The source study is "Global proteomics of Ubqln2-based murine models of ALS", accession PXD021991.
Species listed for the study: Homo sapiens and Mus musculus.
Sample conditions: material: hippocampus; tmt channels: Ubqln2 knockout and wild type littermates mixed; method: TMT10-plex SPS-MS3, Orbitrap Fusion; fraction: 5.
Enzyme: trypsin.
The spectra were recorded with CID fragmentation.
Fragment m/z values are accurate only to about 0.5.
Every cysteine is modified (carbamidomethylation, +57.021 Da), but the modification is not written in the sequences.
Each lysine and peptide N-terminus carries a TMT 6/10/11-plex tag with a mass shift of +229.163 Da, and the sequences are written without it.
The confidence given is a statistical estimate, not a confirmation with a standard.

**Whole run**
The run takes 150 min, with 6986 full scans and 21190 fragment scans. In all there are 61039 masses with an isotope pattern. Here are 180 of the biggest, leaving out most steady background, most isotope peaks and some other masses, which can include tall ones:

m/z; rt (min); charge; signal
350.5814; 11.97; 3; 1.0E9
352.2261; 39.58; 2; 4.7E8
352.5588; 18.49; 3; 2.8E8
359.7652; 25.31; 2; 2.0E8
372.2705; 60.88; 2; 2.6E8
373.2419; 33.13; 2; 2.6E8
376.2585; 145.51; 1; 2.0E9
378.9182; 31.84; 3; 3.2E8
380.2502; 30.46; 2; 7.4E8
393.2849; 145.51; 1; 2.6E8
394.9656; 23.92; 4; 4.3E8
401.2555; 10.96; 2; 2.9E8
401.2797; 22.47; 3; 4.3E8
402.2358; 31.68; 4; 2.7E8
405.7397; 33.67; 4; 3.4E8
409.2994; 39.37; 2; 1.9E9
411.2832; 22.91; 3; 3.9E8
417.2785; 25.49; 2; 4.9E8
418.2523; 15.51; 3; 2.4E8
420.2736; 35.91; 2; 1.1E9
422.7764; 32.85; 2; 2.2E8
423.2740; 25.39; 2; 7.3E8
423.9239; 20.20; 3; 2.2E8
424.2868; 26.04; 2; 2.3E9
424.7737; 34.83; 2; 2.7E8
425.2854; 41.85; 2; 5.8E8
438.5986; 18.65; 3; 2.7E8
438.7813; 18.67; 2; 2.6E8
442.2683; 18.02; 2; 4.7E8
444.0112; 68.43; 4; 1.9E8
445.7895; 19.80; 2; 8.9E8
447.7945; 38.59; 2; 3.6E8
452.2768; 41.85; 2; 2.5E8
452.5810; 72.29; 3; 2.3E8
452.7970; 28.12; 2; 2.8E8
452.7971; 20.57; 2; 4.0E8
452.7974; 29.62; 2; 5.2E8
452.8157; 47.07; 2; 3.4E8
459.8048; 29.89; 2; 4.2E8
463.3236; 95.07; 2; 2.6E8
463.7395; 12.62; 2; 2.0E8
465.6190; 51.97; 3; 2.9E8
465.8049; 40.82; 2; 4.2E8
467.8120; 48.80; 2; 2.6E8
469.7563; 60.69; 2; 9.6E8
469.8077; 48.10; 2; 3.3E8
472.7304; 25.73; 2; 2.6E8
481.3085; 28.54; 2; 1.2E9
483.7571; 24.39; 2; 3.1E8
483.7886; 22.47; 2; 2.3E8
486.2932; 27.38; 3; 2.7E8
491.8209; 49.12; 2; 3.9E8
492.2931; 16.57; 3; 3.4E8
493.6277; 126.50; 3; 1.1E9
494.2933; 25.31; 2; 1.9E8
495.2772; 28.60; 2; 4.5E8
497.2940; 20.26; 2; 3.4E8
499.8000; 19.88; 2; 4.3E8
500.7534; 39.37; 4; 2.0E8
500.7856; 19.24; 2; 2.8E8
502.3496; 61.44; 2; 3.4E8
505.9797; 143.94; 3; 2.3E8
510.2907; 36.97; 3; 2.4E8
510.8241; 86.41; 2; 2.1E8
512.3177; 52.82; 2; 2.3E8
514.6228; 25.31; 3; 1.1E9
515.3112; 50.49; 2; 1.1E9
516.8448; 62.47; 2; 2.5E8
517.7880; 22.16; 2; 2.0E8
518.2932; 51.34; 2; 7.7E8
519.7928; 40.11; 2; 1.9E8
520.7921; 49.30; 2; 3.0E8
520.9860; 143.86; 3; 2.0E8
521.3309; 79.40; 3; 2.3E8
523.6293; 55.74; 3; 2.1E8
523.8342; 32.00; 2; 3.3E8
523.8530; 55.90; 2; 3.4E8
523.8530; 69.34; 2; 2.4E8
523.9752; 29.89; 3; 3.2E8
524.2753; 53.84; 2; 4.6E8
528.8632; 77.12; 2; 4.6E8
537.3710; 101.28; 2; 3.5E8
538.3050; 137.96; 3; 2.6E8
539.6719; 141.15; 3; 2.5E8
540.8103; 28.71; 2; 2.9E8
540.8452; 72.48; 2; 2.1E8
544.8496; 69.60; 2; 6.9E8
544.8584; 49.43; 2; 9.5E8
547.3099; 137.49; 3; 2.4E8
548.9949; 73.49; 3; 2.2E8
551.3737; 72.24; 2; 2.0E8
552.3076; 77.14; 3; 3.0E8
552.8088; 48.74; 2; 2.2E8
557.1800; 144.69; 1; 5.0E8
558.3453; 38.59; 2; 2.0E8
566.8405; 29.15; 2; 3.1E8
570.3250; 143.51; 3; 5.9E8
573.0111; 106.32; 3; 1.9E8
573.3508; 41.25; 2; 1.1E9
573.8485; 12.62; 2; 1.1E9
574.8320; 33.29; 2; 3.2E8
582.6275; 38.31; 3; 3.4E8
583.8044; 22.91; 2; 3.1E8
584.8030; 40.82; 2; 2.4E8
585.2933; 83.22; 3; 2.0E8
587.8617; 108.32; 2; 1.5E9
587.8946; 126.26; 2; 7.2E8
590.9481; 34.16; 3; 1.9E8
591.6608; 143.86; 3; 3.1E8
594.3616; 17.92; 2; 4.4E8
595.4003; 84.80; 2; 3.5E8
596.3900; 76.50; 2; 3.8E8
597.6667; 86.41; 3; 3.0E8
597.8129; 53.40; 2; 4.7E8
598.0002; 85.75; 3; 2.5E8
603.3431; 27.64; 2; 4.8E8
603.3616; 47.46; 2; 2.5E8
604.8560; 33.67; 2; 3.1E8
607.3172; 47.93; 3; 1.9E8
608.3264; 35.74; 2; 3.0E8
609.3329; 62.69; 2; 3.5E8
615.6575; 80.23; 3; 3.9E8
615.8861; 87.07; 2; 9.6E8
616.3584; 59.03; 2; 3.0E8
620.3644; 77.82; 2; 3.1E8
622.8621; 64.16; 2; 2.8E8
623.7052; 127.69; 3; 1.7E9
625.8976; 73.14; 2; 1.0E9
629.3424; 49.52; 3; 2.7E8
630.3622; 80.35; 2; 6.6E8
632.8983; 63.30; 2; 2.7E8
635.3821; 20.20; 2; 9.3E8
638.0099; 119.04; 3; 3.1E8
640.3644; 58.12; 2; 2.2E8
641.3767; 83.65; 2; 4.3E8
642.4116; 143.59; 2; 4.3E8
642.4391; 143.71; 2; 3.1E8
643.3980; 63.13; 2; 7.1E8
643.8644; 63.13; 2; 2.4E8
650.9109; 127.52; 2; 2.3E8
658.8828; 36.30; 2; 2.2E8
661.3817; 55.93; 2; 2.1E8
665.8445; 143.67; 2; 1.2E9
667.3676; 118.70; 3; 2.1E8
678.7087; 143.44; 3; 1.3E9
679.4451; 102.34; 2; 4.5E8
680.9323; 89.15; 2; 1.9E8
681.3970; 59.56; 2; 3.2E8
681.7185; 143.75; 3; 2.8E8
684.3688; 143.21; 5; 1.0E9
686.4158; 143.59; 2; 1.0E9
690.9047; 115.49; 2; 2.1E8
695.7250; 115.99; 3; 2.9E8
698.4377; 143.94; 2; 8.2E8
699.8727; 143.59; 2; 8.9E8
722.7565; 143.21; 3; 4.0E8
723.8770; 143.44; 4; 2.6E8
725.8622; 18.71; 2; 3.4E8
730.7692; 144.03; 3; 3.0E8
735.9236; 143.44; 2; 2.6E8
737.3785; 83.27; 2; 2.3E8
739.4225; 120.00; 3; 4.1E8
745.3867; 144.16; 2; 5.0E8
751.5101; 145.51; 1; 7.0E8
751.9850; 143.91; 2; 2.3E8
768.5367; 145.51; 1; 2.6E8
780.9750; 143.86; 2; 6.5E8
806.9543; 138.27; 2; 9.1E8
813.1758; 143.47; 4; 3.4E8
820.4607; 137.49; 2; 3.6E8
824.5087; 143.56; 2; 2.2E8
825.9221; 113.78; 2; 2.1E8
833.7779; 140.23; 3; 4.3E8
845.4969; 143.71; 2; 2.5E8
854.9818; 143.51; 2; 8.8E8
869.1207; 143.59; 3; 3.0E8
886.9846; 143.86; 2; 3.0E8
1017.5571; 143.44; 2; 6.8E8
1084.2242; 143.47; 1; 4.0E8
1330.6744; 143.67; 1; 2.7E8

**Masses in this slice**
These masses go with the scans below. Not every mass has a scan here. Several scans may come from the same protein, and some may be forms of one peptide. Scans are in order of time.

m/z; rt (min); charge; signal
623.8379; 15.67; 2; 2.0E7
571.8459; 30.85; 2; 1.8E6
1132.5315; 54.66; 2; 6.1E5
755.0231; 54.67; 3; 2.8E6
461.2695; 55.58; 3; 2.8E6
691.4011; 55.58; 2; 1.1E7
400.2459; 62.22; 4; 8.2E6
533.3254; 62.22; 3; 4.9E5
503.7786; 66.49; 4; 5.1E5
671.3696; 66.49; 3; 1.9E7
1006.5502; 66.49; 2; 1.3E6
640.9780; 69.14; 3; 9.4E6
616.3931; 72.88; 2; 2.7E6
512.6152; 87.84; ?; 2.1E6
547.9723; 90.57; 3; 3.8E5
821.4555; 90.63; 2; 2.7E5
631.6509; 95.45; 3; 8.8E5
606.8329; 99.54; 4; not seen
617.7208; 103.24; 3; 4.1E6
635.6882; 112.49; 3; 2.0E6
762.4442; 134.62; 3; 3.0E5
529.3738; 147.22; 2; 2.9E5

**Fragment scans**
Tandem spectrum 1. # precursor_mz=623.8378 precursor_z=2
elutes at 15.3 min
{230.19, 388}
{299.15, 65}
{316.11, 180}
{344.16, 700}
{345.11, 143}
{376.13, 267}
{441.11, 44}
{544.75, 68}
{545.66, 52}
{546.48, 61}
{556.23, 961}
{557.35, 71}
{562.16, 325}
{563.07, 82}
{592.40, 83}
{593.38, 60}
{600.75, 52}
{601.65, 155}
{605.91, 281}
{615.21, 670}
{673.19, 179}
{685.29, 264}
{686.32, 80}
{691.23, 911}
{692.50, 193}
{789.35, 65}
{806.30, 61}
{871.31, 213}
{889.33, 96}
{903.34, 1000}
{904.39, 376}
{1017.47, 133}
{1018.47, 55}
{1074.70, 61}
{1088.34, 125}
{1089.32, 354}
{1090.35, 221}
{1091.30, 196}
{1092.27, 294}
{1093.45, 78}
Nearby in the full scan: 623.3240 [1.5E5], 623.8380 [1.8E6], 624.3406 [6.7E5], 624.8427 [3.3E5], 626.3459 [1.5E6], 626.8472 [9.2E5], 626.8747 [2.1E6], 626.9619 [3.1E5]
Annotated peaks: 316.11 (a1), 344.16 (b1), 376.13 (y1), 441.11 (b2), 556.23 (b3), 557.35 (b3 isotope), 562.16 (y3), 563.07 (y3 isotope), 615.21 (precursor-H2O 2+), 673.19 (y4-H2O), 685.29 (b4), 686.32 (b4 isotope), 691.23 (y4), 789.35 (y5-NH3), 806.30 (y5), 871.31 (b6), 903.34 (y6), 904.39 (y6 isotope)
Potential peptides: {"NPDEGEK": 0.60, "NPN[Deamidated]EGEK": 0.15, "anything else": 0.25}

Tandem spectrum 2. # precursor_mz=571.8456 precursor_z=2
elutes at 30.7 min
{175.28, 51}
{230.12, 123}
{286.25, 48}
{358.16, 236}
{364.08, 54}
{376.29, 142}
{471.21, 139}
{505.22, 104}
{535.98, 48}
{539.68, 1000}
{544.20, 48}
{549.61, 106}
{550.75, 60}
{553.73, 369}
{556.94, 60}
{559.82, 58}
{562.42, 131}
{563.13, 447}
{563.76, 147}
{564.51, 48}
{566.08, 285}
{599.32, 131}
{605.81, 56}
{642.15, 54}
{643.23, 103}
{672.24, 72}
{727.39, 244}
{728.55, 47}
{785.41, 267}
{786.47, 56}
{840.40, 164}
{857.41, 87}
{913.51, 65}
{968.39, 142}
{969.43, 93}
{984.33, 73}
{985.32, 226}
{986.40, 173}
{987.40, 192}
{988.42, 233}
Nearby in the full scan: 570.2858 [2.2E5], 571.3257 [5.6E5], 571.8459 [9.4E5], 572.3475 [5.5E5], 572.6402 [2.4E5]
Annotated peaks: 358.16 (b1), 471.21 (b2), 544.20 (y4), 563.13 (precursor-H2O 2+), 563.76 (precursor-NH3 2+), 599.32 (b3), 672.24 (y5), 727.39 (b4), 728.55 (b4 isotope), 785.41 (y6), 786.47 (y6 isotope), 840.40 (b5), 968.39 (b6), 969.43 (b6 isotope)
Potential peptides: {"QLQQLQR": 0.99}
Source protein: Autophagy-related protein 2 homolog A (Atg2a, Q6P4T0)

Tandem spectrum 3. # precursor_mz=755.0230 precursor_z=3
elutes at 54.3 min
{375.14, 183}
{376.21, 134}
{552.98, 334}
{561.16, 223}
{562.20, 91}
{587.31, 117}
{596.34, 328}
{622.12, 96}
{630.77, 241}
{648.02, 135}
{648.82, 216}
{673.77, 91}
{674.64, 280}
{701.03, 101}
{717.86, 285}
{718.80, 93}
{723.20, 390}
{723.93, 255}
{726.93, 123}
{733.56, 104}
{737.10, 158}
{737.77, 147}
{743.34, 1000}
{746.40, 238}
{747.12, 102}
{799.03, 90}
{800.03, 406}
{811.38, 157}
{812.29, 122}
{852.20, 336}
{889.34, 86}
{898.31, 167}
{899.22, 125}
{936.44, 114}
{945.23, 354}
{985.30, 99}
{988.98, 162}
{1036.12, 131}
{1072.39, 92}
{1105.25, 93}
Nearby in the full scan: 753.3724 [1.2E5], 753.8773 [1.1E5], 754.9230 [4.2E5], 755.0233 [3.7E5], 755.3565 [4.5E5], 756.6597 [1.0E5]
Annotated peaks: 375.14 (y3), 552.98 (b10 2+), 561.16 (y5), 562.20 (y5 isotope), 587.31 (b11-H2O 2+), 596.34 (b11 2+), 630.77 (b12-H2O 2+), 648.02 (y6), 717.86 (b14-H2O 2+), 726.93 (b14 2+), 811.38 (y7), 852.20 (b16 2+), 889.34 (b7), 898.31 (y8), 945.23 (b18 2+), 985.30 (y9), 1036.12 (b20-H2O 2+), 1072.39 (y10)
Potential peptides: {"DGALSSESGASSSSYSGESLR": 0.90}
Source protein: Coiled-coil domain-containing protein 177 (Ccdc177, Q3UHB8)

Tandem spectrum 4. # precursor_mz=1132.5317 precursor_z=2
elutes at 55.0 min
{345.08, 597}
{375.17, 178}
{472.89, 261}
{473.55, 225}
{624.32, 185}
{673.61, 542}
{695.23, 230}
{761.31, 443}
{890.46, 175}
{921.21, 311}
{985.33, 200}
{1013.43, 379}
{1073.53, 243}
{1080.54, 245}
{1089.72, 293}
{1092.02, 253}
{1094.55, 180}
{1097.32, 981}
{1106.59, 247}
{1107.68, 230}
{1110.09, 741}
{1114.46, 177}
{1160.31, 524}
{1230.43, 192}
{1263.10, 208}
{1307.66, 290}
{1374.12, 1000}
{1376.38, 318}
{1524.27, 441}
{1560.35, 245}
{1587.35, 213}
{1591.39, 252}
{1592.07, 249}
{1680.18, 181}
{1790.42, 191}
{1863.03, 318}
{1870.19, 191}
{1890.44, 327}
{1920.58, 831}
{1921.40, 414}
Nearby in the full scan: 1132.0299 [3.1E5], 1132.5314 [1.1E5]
Annotated peaks: 345.08 (b1), 375.17 (y3), 472.89 (b3), 985.33 (y9), 1230.43 (y12), 1374.12 (y14), 1790.42 (y18)
Potential peptides: {"DGALSSESGASSSSYSGESLR at M+1": 0.60, "anything else": 0.40}
Source protein: Coiled-coil domain-containing protein 177 (Ccdc177, Q3UHB8), if the peptide is right

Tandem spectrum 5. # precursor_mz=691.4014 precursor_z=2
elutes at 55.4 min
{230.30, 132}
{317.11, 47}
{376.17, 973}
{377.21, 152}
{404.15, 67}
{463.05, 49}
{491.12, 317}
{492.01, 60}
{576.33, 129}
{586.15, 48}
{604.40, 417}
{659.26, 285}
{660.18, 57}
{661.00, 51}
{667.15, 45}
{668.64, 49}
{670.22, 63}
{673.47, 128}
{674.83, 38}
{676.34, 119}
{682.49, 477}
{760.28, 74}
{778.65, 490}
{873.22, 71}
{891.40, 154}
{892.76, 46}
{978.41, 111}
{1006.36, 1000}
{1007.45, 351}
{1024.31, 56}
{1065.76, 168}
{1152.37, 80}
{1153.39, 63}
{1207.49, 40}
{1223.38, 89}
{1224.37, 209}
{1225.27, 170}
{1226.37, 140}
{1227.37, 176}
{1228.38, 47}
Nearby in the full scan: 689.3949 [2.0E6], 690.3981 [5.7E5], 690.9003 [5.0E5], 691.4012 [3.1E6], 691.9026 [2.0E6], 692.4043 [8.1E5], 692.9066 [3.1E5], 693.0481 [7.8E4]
Annotated peaks: 317.11 (b1), 376.17 (y1 or a2), 404.15 (b2), 463.05 (a3), 491.12 (y2 or b3), 576.33 (a4), 604.40 (y3 or b4), 673.47 (b5-H2O or y4-H2O), 682.49 (precursor-H2O 2+), 778.65 (y5), 891.40 (y6 or b7), 978.41 (y7), 1006.36 (b8), 1007.45 (b8 isotope), 1065.76 (y8)
Potential peptides: {"SSSISSIDK": 0.85, "SSSVTSIDK": 0.15}
Source protein: Syntaxin-binding protein 5-like (Stxbp5l, Q5DQR4)

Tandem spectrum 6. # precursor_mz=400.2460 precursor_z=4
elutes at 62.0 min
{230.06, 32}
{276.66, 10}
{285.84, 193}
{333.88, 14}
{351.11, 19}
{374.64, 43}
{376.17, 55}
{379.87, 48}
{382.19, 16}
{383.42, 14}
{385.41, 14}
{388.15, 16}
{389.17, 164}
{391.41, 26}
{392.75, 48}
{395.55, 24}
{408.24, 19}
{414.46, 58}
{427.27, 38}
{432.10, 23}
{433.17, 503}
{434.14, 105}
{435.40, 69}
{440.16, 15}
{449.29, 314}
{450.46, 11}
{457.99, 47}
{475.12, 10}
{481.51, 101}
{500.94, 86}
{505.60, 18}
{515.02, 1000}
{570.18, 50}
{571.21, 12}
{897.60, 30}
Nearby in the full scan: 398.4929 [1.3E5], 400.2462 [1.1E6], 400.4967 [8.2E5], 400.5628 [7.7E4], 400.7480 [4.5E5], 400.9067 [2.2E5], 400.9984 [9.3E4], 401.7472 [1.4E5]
Annotated peaks: 285.84 (b3 2+ or y3 2+), 376.17 (y1), 389.17 (b8 3+), 392.75 (b5 2+), 433.17 (y2), 434.14 (y2 isotope), 449.29 (b6 2+), 515.02 (y7 2+ or b7 2+), 897.60 (b6)
Potential peptides: {"RPSLTIMHGK": 0.99}
Source protein: Syntaxin-binding protein 5-like (Stxbp5l, Q5DQR4)

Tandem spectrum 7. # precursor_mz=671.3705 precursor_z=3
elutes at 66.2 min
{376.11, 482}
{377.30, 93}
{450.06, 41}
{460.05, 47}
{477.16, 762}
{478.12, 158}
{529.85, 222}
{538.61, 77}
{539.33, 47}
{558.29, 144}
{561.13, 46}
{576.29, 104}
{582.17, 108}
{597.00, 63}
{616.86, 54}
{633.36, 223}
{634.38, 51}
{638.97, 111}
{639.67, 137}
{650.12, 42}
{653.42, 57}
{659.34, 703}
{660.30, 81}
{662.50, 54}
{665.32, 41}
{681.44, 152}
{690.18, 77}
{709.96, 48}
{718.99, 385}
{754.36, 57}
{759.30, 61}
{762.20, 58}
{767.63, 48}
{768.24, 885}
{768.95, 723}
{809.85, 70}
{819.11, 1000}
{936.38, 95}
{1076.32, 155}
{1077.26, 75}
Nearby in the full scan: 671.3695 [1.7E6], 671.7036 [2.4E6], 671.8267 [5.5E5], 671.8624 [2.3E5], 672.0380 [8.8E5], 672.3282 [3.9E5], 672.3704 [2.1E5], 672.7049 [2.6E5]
Annotated peaks: 376.11 (y1), 377.30 (y1 isotope), 477.16 (y2), 478.12 (y2 isotope), 529.85 (b9-H2O 2+), 538.61 (b9 2+), 558.29 (y3-H2O), 576.29 (y3), 582.17 (b10 2+), 633.36 (y4), 634.38 (y4 isotope), 665.32 (precursor-H2O 3+), 681.44 (b12-H2O 2+), 690.18 (b12 2+), 718.99 (b13 2+), 759.30 (b14-H2O 2+), 768.24 (b14 2+), 809.85 (b15-H2O 2+), 819.11 (b15 2+), 936.38 (y7), 1076.32 (b9), 1077.26 (b9 isotope)
Potential peptides: {"SLSGSTNTVSSEGVTK": 0.90}
Source protein: Syntaxin-binding protein 5-like (Stxbp5l, Q5DQR4)

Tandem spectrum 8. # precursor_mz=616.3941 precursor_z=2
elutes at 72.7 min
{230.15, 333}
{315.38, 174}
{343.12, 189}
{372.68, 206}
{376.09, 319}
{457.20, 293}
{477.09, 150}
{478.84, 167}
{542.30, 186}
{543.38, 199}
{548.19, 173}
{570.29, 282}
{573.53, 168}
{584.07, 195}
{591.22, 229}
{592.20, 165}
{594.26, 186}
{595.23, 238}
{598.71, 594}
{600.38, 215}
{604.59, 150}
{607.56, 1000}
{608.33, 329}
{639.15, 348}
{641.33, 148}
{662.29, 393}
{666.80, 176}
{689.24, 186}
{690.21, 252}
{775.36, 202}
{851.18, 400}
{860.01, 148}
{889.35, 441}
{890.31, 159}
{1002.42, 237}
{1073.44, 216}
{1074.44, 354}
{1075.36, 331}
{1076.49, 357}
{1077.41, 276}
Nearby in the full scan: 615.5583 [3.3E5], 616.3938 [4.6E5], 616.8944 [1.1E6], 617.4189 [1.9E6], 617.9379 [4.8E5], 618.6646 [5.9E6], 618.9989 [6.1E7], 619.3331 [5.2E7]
Annotated peaks: 343.12 (b1), 376.09 (y1), 457.20 (b2), 477.09 (y2), 542.30 (a3), 570.29 (b3), 591.22 (y3), 607.56 (precursor-H2O 2+), 641.33 (b4), 662.29 (y4), 775.36 (y5), 889.35 (y6), 890.31 (y6 isotope)
Potential peptides: {"LNLANTK": 0.99}
Source protein: Integrator complex subunit 3 (Ints3, Q7TPD0)

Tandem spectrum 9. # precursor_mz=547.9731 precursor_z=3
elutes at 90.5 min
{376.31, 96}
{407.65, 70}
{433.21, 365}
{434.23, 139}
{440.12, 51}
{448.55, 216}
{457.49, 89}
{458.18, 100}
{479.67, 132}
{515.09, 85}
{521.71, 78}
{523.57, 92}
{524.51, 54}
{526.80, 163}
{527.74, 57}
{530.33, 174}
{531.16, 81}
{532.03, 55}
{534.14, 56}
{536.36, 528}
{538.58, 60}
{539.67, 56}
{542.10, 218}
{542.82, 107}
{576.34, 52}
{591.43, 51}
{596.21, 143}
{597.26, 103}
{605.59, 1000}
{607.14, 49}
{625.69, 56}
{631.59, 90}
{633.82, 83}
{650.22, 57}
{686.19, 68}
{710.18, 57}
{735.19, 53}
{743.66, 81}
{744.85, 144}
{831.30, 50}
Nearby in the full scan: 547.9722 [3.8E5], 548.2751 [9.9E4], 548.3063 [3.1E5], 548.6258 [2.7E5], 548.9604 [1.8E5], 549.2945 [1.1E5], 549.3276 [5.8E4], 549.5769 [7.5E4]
Annotated peaks: 376.31 (y1), 433.21 (y2), 434.23 (y2 isotope), 530.33 (b2), 531.16 (b2 isotope), 542.10 (precursor-H2O 3+), 596.21 (y3), 605.59 (b8 2+), 633.82 (b9 2+), 831.30 (b5)
Potential peptides: {"WNVTTTNYGK": 0.99}
Source protein: E3 ubiquitin-protein ligase RNF123 (Rnf123, Q5XPI3)

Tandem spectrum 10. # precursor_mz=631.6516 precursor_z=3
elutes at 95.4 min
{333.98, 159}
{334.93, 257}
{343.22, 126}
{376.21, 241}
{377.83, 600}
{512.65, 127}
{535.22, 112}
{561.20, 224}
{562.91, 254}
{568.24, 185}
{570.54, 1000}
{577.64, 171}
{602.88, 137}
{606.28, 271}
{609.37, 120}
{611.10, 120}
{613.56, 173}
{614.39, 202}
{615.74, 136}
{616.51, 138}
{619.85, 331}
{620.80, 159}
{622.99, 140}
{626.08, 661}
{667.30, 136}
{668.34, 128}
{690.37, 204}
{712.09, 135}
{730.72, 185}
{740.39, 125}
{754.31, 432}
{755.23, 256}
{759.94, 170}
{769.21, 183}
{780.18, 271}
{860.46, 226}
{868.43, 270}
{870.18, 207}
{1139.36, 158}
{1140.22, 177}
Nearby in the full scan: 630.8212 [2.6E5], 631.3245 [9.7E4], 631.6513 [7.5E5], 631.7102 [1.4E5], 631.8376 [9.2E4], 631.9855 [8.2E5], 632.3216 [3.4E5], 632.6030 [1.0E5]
Annotated peaks: 334.93 (y2), 343.22 (b1), 377.83 (b5 2+), 562.91 (b9 2+), 568.24 (b3), 570.54 (y10 2+), 613.56 (y11 2+), 667.30 (b4), 712.09 (y5), 730.72 (b12 2+), 754.31 (b5), 755.23 (b5 isotope), 769.21 (y6), 780.18 (b13 2+), 1139.36 (y10)
Potential peptides: {"LPQVSPADSGDYVCR": 0.99}
Source protein: Basement membrane-specific heparan sulfate proteoglycan core protein (Hspg2, E9PZ16)

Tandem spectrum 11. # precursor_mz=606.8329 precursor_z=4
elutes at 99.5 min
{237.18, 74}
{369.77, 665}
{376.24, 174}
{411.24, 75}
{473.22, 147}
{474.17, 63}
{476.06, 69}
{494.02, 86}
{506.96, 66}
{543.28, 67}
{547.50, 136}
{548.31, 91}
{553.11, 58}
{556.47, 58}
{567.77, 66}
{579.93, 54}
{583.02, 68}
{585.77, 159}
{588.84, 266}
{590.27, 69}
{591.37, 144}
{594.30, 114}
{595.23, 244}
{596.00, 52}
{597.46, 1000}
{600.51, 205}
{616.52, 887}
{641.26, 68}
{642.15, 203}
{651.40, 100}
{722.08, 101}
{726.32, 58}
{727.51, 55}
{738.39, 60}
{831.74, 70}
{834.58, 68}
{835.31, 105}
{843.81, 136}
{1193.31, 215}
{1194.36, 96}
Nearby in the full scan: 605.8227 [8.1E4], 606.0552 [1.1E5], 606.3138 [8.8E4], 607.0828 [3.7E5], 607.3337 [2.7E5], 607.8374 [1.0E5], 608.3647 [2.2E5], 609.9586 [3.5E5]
Annotated peaks: 237.18 (y2 2+), 369.77 (y5 2+), 376.24 (y1), 473.22 (y2), 474.17 (y2 isotope), 567.77 (y9 2+), 597.46 (b9 2+), 616.52 (y10 2+), 641.26 (y4), 642.15 (b4), 738.39 (y5), 843.81 (b14 2+ or y14 2+), 1193.31 (b9), 1194.36 (b9 isotope)
Potential peptides: {"EGPEPPEEVPPPTTPPAPK": 0.90}
Source protein: Protein PRRC2A (Prrc2a, Q7TSC1)

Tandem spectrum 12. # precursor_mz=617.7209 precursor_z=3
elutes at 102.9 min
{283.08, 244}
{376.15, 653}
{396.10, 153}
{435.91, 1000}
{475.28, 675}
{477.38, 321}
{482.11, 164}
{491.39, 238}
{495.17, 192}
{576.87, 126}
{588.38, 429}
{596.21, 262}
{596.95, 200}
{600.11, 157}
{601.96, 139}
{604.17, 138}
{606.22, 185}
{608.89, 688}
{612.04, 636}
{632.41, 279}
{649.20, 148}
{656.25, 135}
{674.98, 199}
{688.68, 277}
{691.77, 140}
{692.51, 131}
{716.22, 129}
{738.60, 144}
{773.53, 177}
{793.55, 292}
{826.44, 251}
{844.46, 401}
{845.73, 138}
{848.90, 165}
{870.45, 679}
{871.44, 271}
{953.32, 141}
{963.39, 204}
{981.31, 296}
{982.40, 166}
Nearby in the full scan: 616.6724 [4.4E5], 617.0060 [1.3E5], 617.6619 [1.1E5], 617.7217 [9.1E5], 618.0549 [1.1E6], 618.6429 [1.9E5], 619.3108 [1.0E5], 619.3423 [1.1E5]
Annotated peaks: 376.15 (y1), 435.91 (y6 2+), 475.28 (y2), 491.39 (b7 2+), 588.38 (y3), 612.04 (precursor-H2O 3+), 632.41 (b10 2+), 656.25 (b4), 738.60 (b12 2+), 773.53 (y5), 826.44 (b6-H2O), 844.46 (b6), 870.45 (y6), 871.44 (y6 isotope)
Potential peptides: {"TIVITSHPGQIVK": 0.99}
Source protein: DnaJ homolog subfamily A member 1 (Dnaja1, P63037)

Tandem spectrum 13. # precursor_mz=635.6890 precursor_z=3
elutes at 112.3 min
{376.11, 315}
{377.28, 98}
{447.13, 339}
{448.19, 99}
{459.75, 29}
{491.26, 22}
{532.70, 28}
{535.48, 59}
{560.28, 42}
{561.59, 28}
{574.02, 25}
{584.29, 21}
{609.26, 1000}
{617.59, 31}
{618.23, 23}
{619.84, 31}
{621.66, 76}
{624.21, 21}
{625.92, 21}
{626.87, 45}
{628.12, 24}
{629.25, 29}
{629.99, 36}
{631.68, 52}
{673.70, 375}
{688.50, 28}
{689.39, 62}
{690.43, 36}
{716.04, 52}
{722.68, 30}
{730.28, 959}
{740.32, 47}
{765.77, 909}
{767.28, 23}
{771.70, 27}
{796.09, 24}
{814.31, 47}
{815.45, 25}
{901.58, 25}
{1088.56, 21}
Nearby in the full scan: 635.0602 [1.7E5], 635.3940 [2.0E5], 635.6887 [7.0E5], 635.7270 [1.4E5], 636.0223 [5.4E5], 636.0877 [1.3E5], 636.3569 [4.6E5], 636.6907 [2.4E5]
Annotated peaks: 376.11 (y1), 377.28 (y1 isotope), 447.13 (y2), 448.19 (y2 isotope), 560.28 (y3), 609.26 (b8 2+), 673.70 (b9 2+), 689.39 (y4), 690.43 (y4 isotope), 730.28 (b10 2+), 765.77 (b11 2+), 814.31 (b5), 815.45 (b5 isotope)
Potential peptides: {"TQQNLSWEEIAK": 0.90}
Source protein: 2-methoxy-6-polyprenyl-1,4-benzoquinol methylase, mitochondrial (Coq5, Q9CXI0)

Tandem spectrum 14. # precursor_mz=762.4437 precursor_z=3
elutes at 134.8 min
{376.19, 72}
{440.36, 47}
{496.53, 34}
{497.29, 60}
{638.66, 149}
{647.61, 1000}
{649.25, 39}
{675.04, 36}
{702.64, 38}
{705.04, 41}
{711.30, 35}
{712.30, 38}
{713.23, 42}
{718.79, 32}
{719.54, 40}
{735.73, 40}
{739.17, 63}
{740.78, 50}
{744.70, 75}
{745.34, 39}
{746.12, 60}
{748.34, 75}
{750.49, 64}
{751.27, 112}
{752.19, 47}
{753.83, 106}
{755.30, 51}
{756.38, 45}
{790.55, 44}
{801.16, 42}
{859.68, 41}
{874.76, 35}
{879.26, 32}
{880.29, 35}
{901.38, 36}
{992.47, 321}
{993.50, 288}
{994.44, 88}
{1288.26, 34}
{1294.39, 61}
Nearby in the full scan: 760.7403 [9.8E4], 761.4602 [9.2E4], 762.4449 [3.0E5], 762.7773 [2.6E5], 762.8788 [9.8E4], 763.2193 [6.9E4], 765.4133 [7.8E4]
Annotated peaks: 376.19 (y1), 638.66 (y10-H2O 2+), 647.61 (y10 2+), 711.30 (b5), 790.55 (b6-H2O), 901.38 (y6), 992.47 (b8)
Potential peptides: {"EIPAAPALPPTPTPTPEK": 0.90}
Source protein: Protein PRRC2A (Prrc2a, Q7TSC1)

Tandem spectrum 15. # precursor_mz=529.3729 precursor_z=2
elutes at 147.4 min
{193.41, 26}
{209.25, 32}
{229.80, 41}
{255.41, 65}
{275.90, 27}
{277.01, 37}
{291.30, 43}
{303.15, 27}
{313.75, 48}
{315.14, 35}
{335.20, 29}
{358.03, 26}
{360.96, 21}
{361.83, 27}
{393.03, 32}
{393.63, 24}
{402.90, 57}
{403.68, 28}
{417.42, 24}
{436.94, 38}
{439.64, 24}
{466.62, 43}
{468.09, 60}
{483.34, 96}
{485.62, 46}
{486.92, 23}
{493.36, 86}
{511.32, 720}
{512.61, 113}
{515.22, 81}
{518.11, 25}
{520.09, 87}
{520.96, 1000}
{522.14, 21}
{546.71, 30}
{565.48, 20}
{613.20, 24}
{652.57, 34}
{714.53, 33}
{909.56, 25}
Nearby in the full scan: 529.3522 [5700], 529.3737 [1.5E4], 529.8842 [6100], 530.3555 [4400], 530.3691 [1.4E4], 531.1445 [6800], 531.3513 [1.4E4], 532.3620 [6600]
Annotated peaks: -
Potential peptides: not identified

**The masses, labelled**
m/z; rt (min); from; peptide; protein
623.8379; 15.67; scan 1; NPDEGEK (uncertain); -
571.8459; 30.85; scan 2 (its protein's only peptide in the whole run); QLQQLQR; Atg2a (rests on one peptide)
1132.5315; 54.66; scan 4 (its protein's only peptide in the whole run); DGALSSESGASSSSYSGESLR at M+1 (uncertain); Ccdc177, if the peptide is right (rests on one peptide)
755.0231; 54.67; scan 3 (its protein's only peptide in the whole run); DGALSSESGASSSSYSGESLR; Ccdc177 (rests on one peptide)
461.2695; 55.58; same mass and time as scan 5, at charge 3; SSSISSIDK; Stxbp5l
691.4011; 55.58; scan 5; SSSISSIDK; Stxbp5l
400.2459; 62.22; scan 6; RPSLTIMHGK; Stxbp5l
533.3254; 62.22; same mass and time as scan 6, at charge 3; RPSLTIMHGK; Stxbp5l
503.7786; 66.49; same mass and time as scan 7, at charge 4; SLSGSTNTVSSEGVTK; Stxbp5l
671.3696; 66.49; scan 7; SLSGSTNTVSSEGVTK; Stxbp5l
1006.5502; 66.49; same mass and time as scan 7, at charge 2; SLSGSTNTVSSEGVTK; Stxbp5l
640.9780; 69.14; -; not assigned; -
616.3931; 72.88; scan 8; LNLANTK; Ints3
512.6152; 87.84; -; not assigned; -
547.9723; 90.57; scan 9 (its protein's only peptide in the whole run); WNVTTTNYGK; Rnf123 (rests on one peptide)
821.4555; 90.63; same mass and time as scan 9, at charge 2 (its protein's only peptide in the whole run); WNVTTTNYGK; Rnf123 (rests on one peptide)
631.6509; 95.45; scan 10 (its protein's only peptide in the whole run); LPQVSPADSGDYVCR; Hspg2 (rests on one peptide)
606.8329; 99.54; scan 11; EGPEPPEEVPPPTTPPAPK; Prrc2a
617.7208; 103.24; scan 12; TIVITSHPGQIVK; Dnaja1
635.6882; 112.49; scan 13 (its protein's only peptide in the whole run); TQQNLSWEEIAK; Coq5 (rests on one peptide)
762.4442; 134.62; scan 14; EIPAAPALPPTPTPTPEK; Prrc2a
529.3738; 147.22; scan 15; not assigned; -

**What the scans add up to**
- Scans 5, 6 and 7: 3 peptides of Syntaxin-binding protein 5-like (Stxbp5l, Q5DQR4). These scans cover residues 336-345, 588-603 and 817-825 of its 1185 residues.
- Scans 11 and 14: 2 peptides of Protein PRRC2A (Prrc2a, Q7TSC1). These scans cover residues 525-542 and 596-614 of its 2158 residues.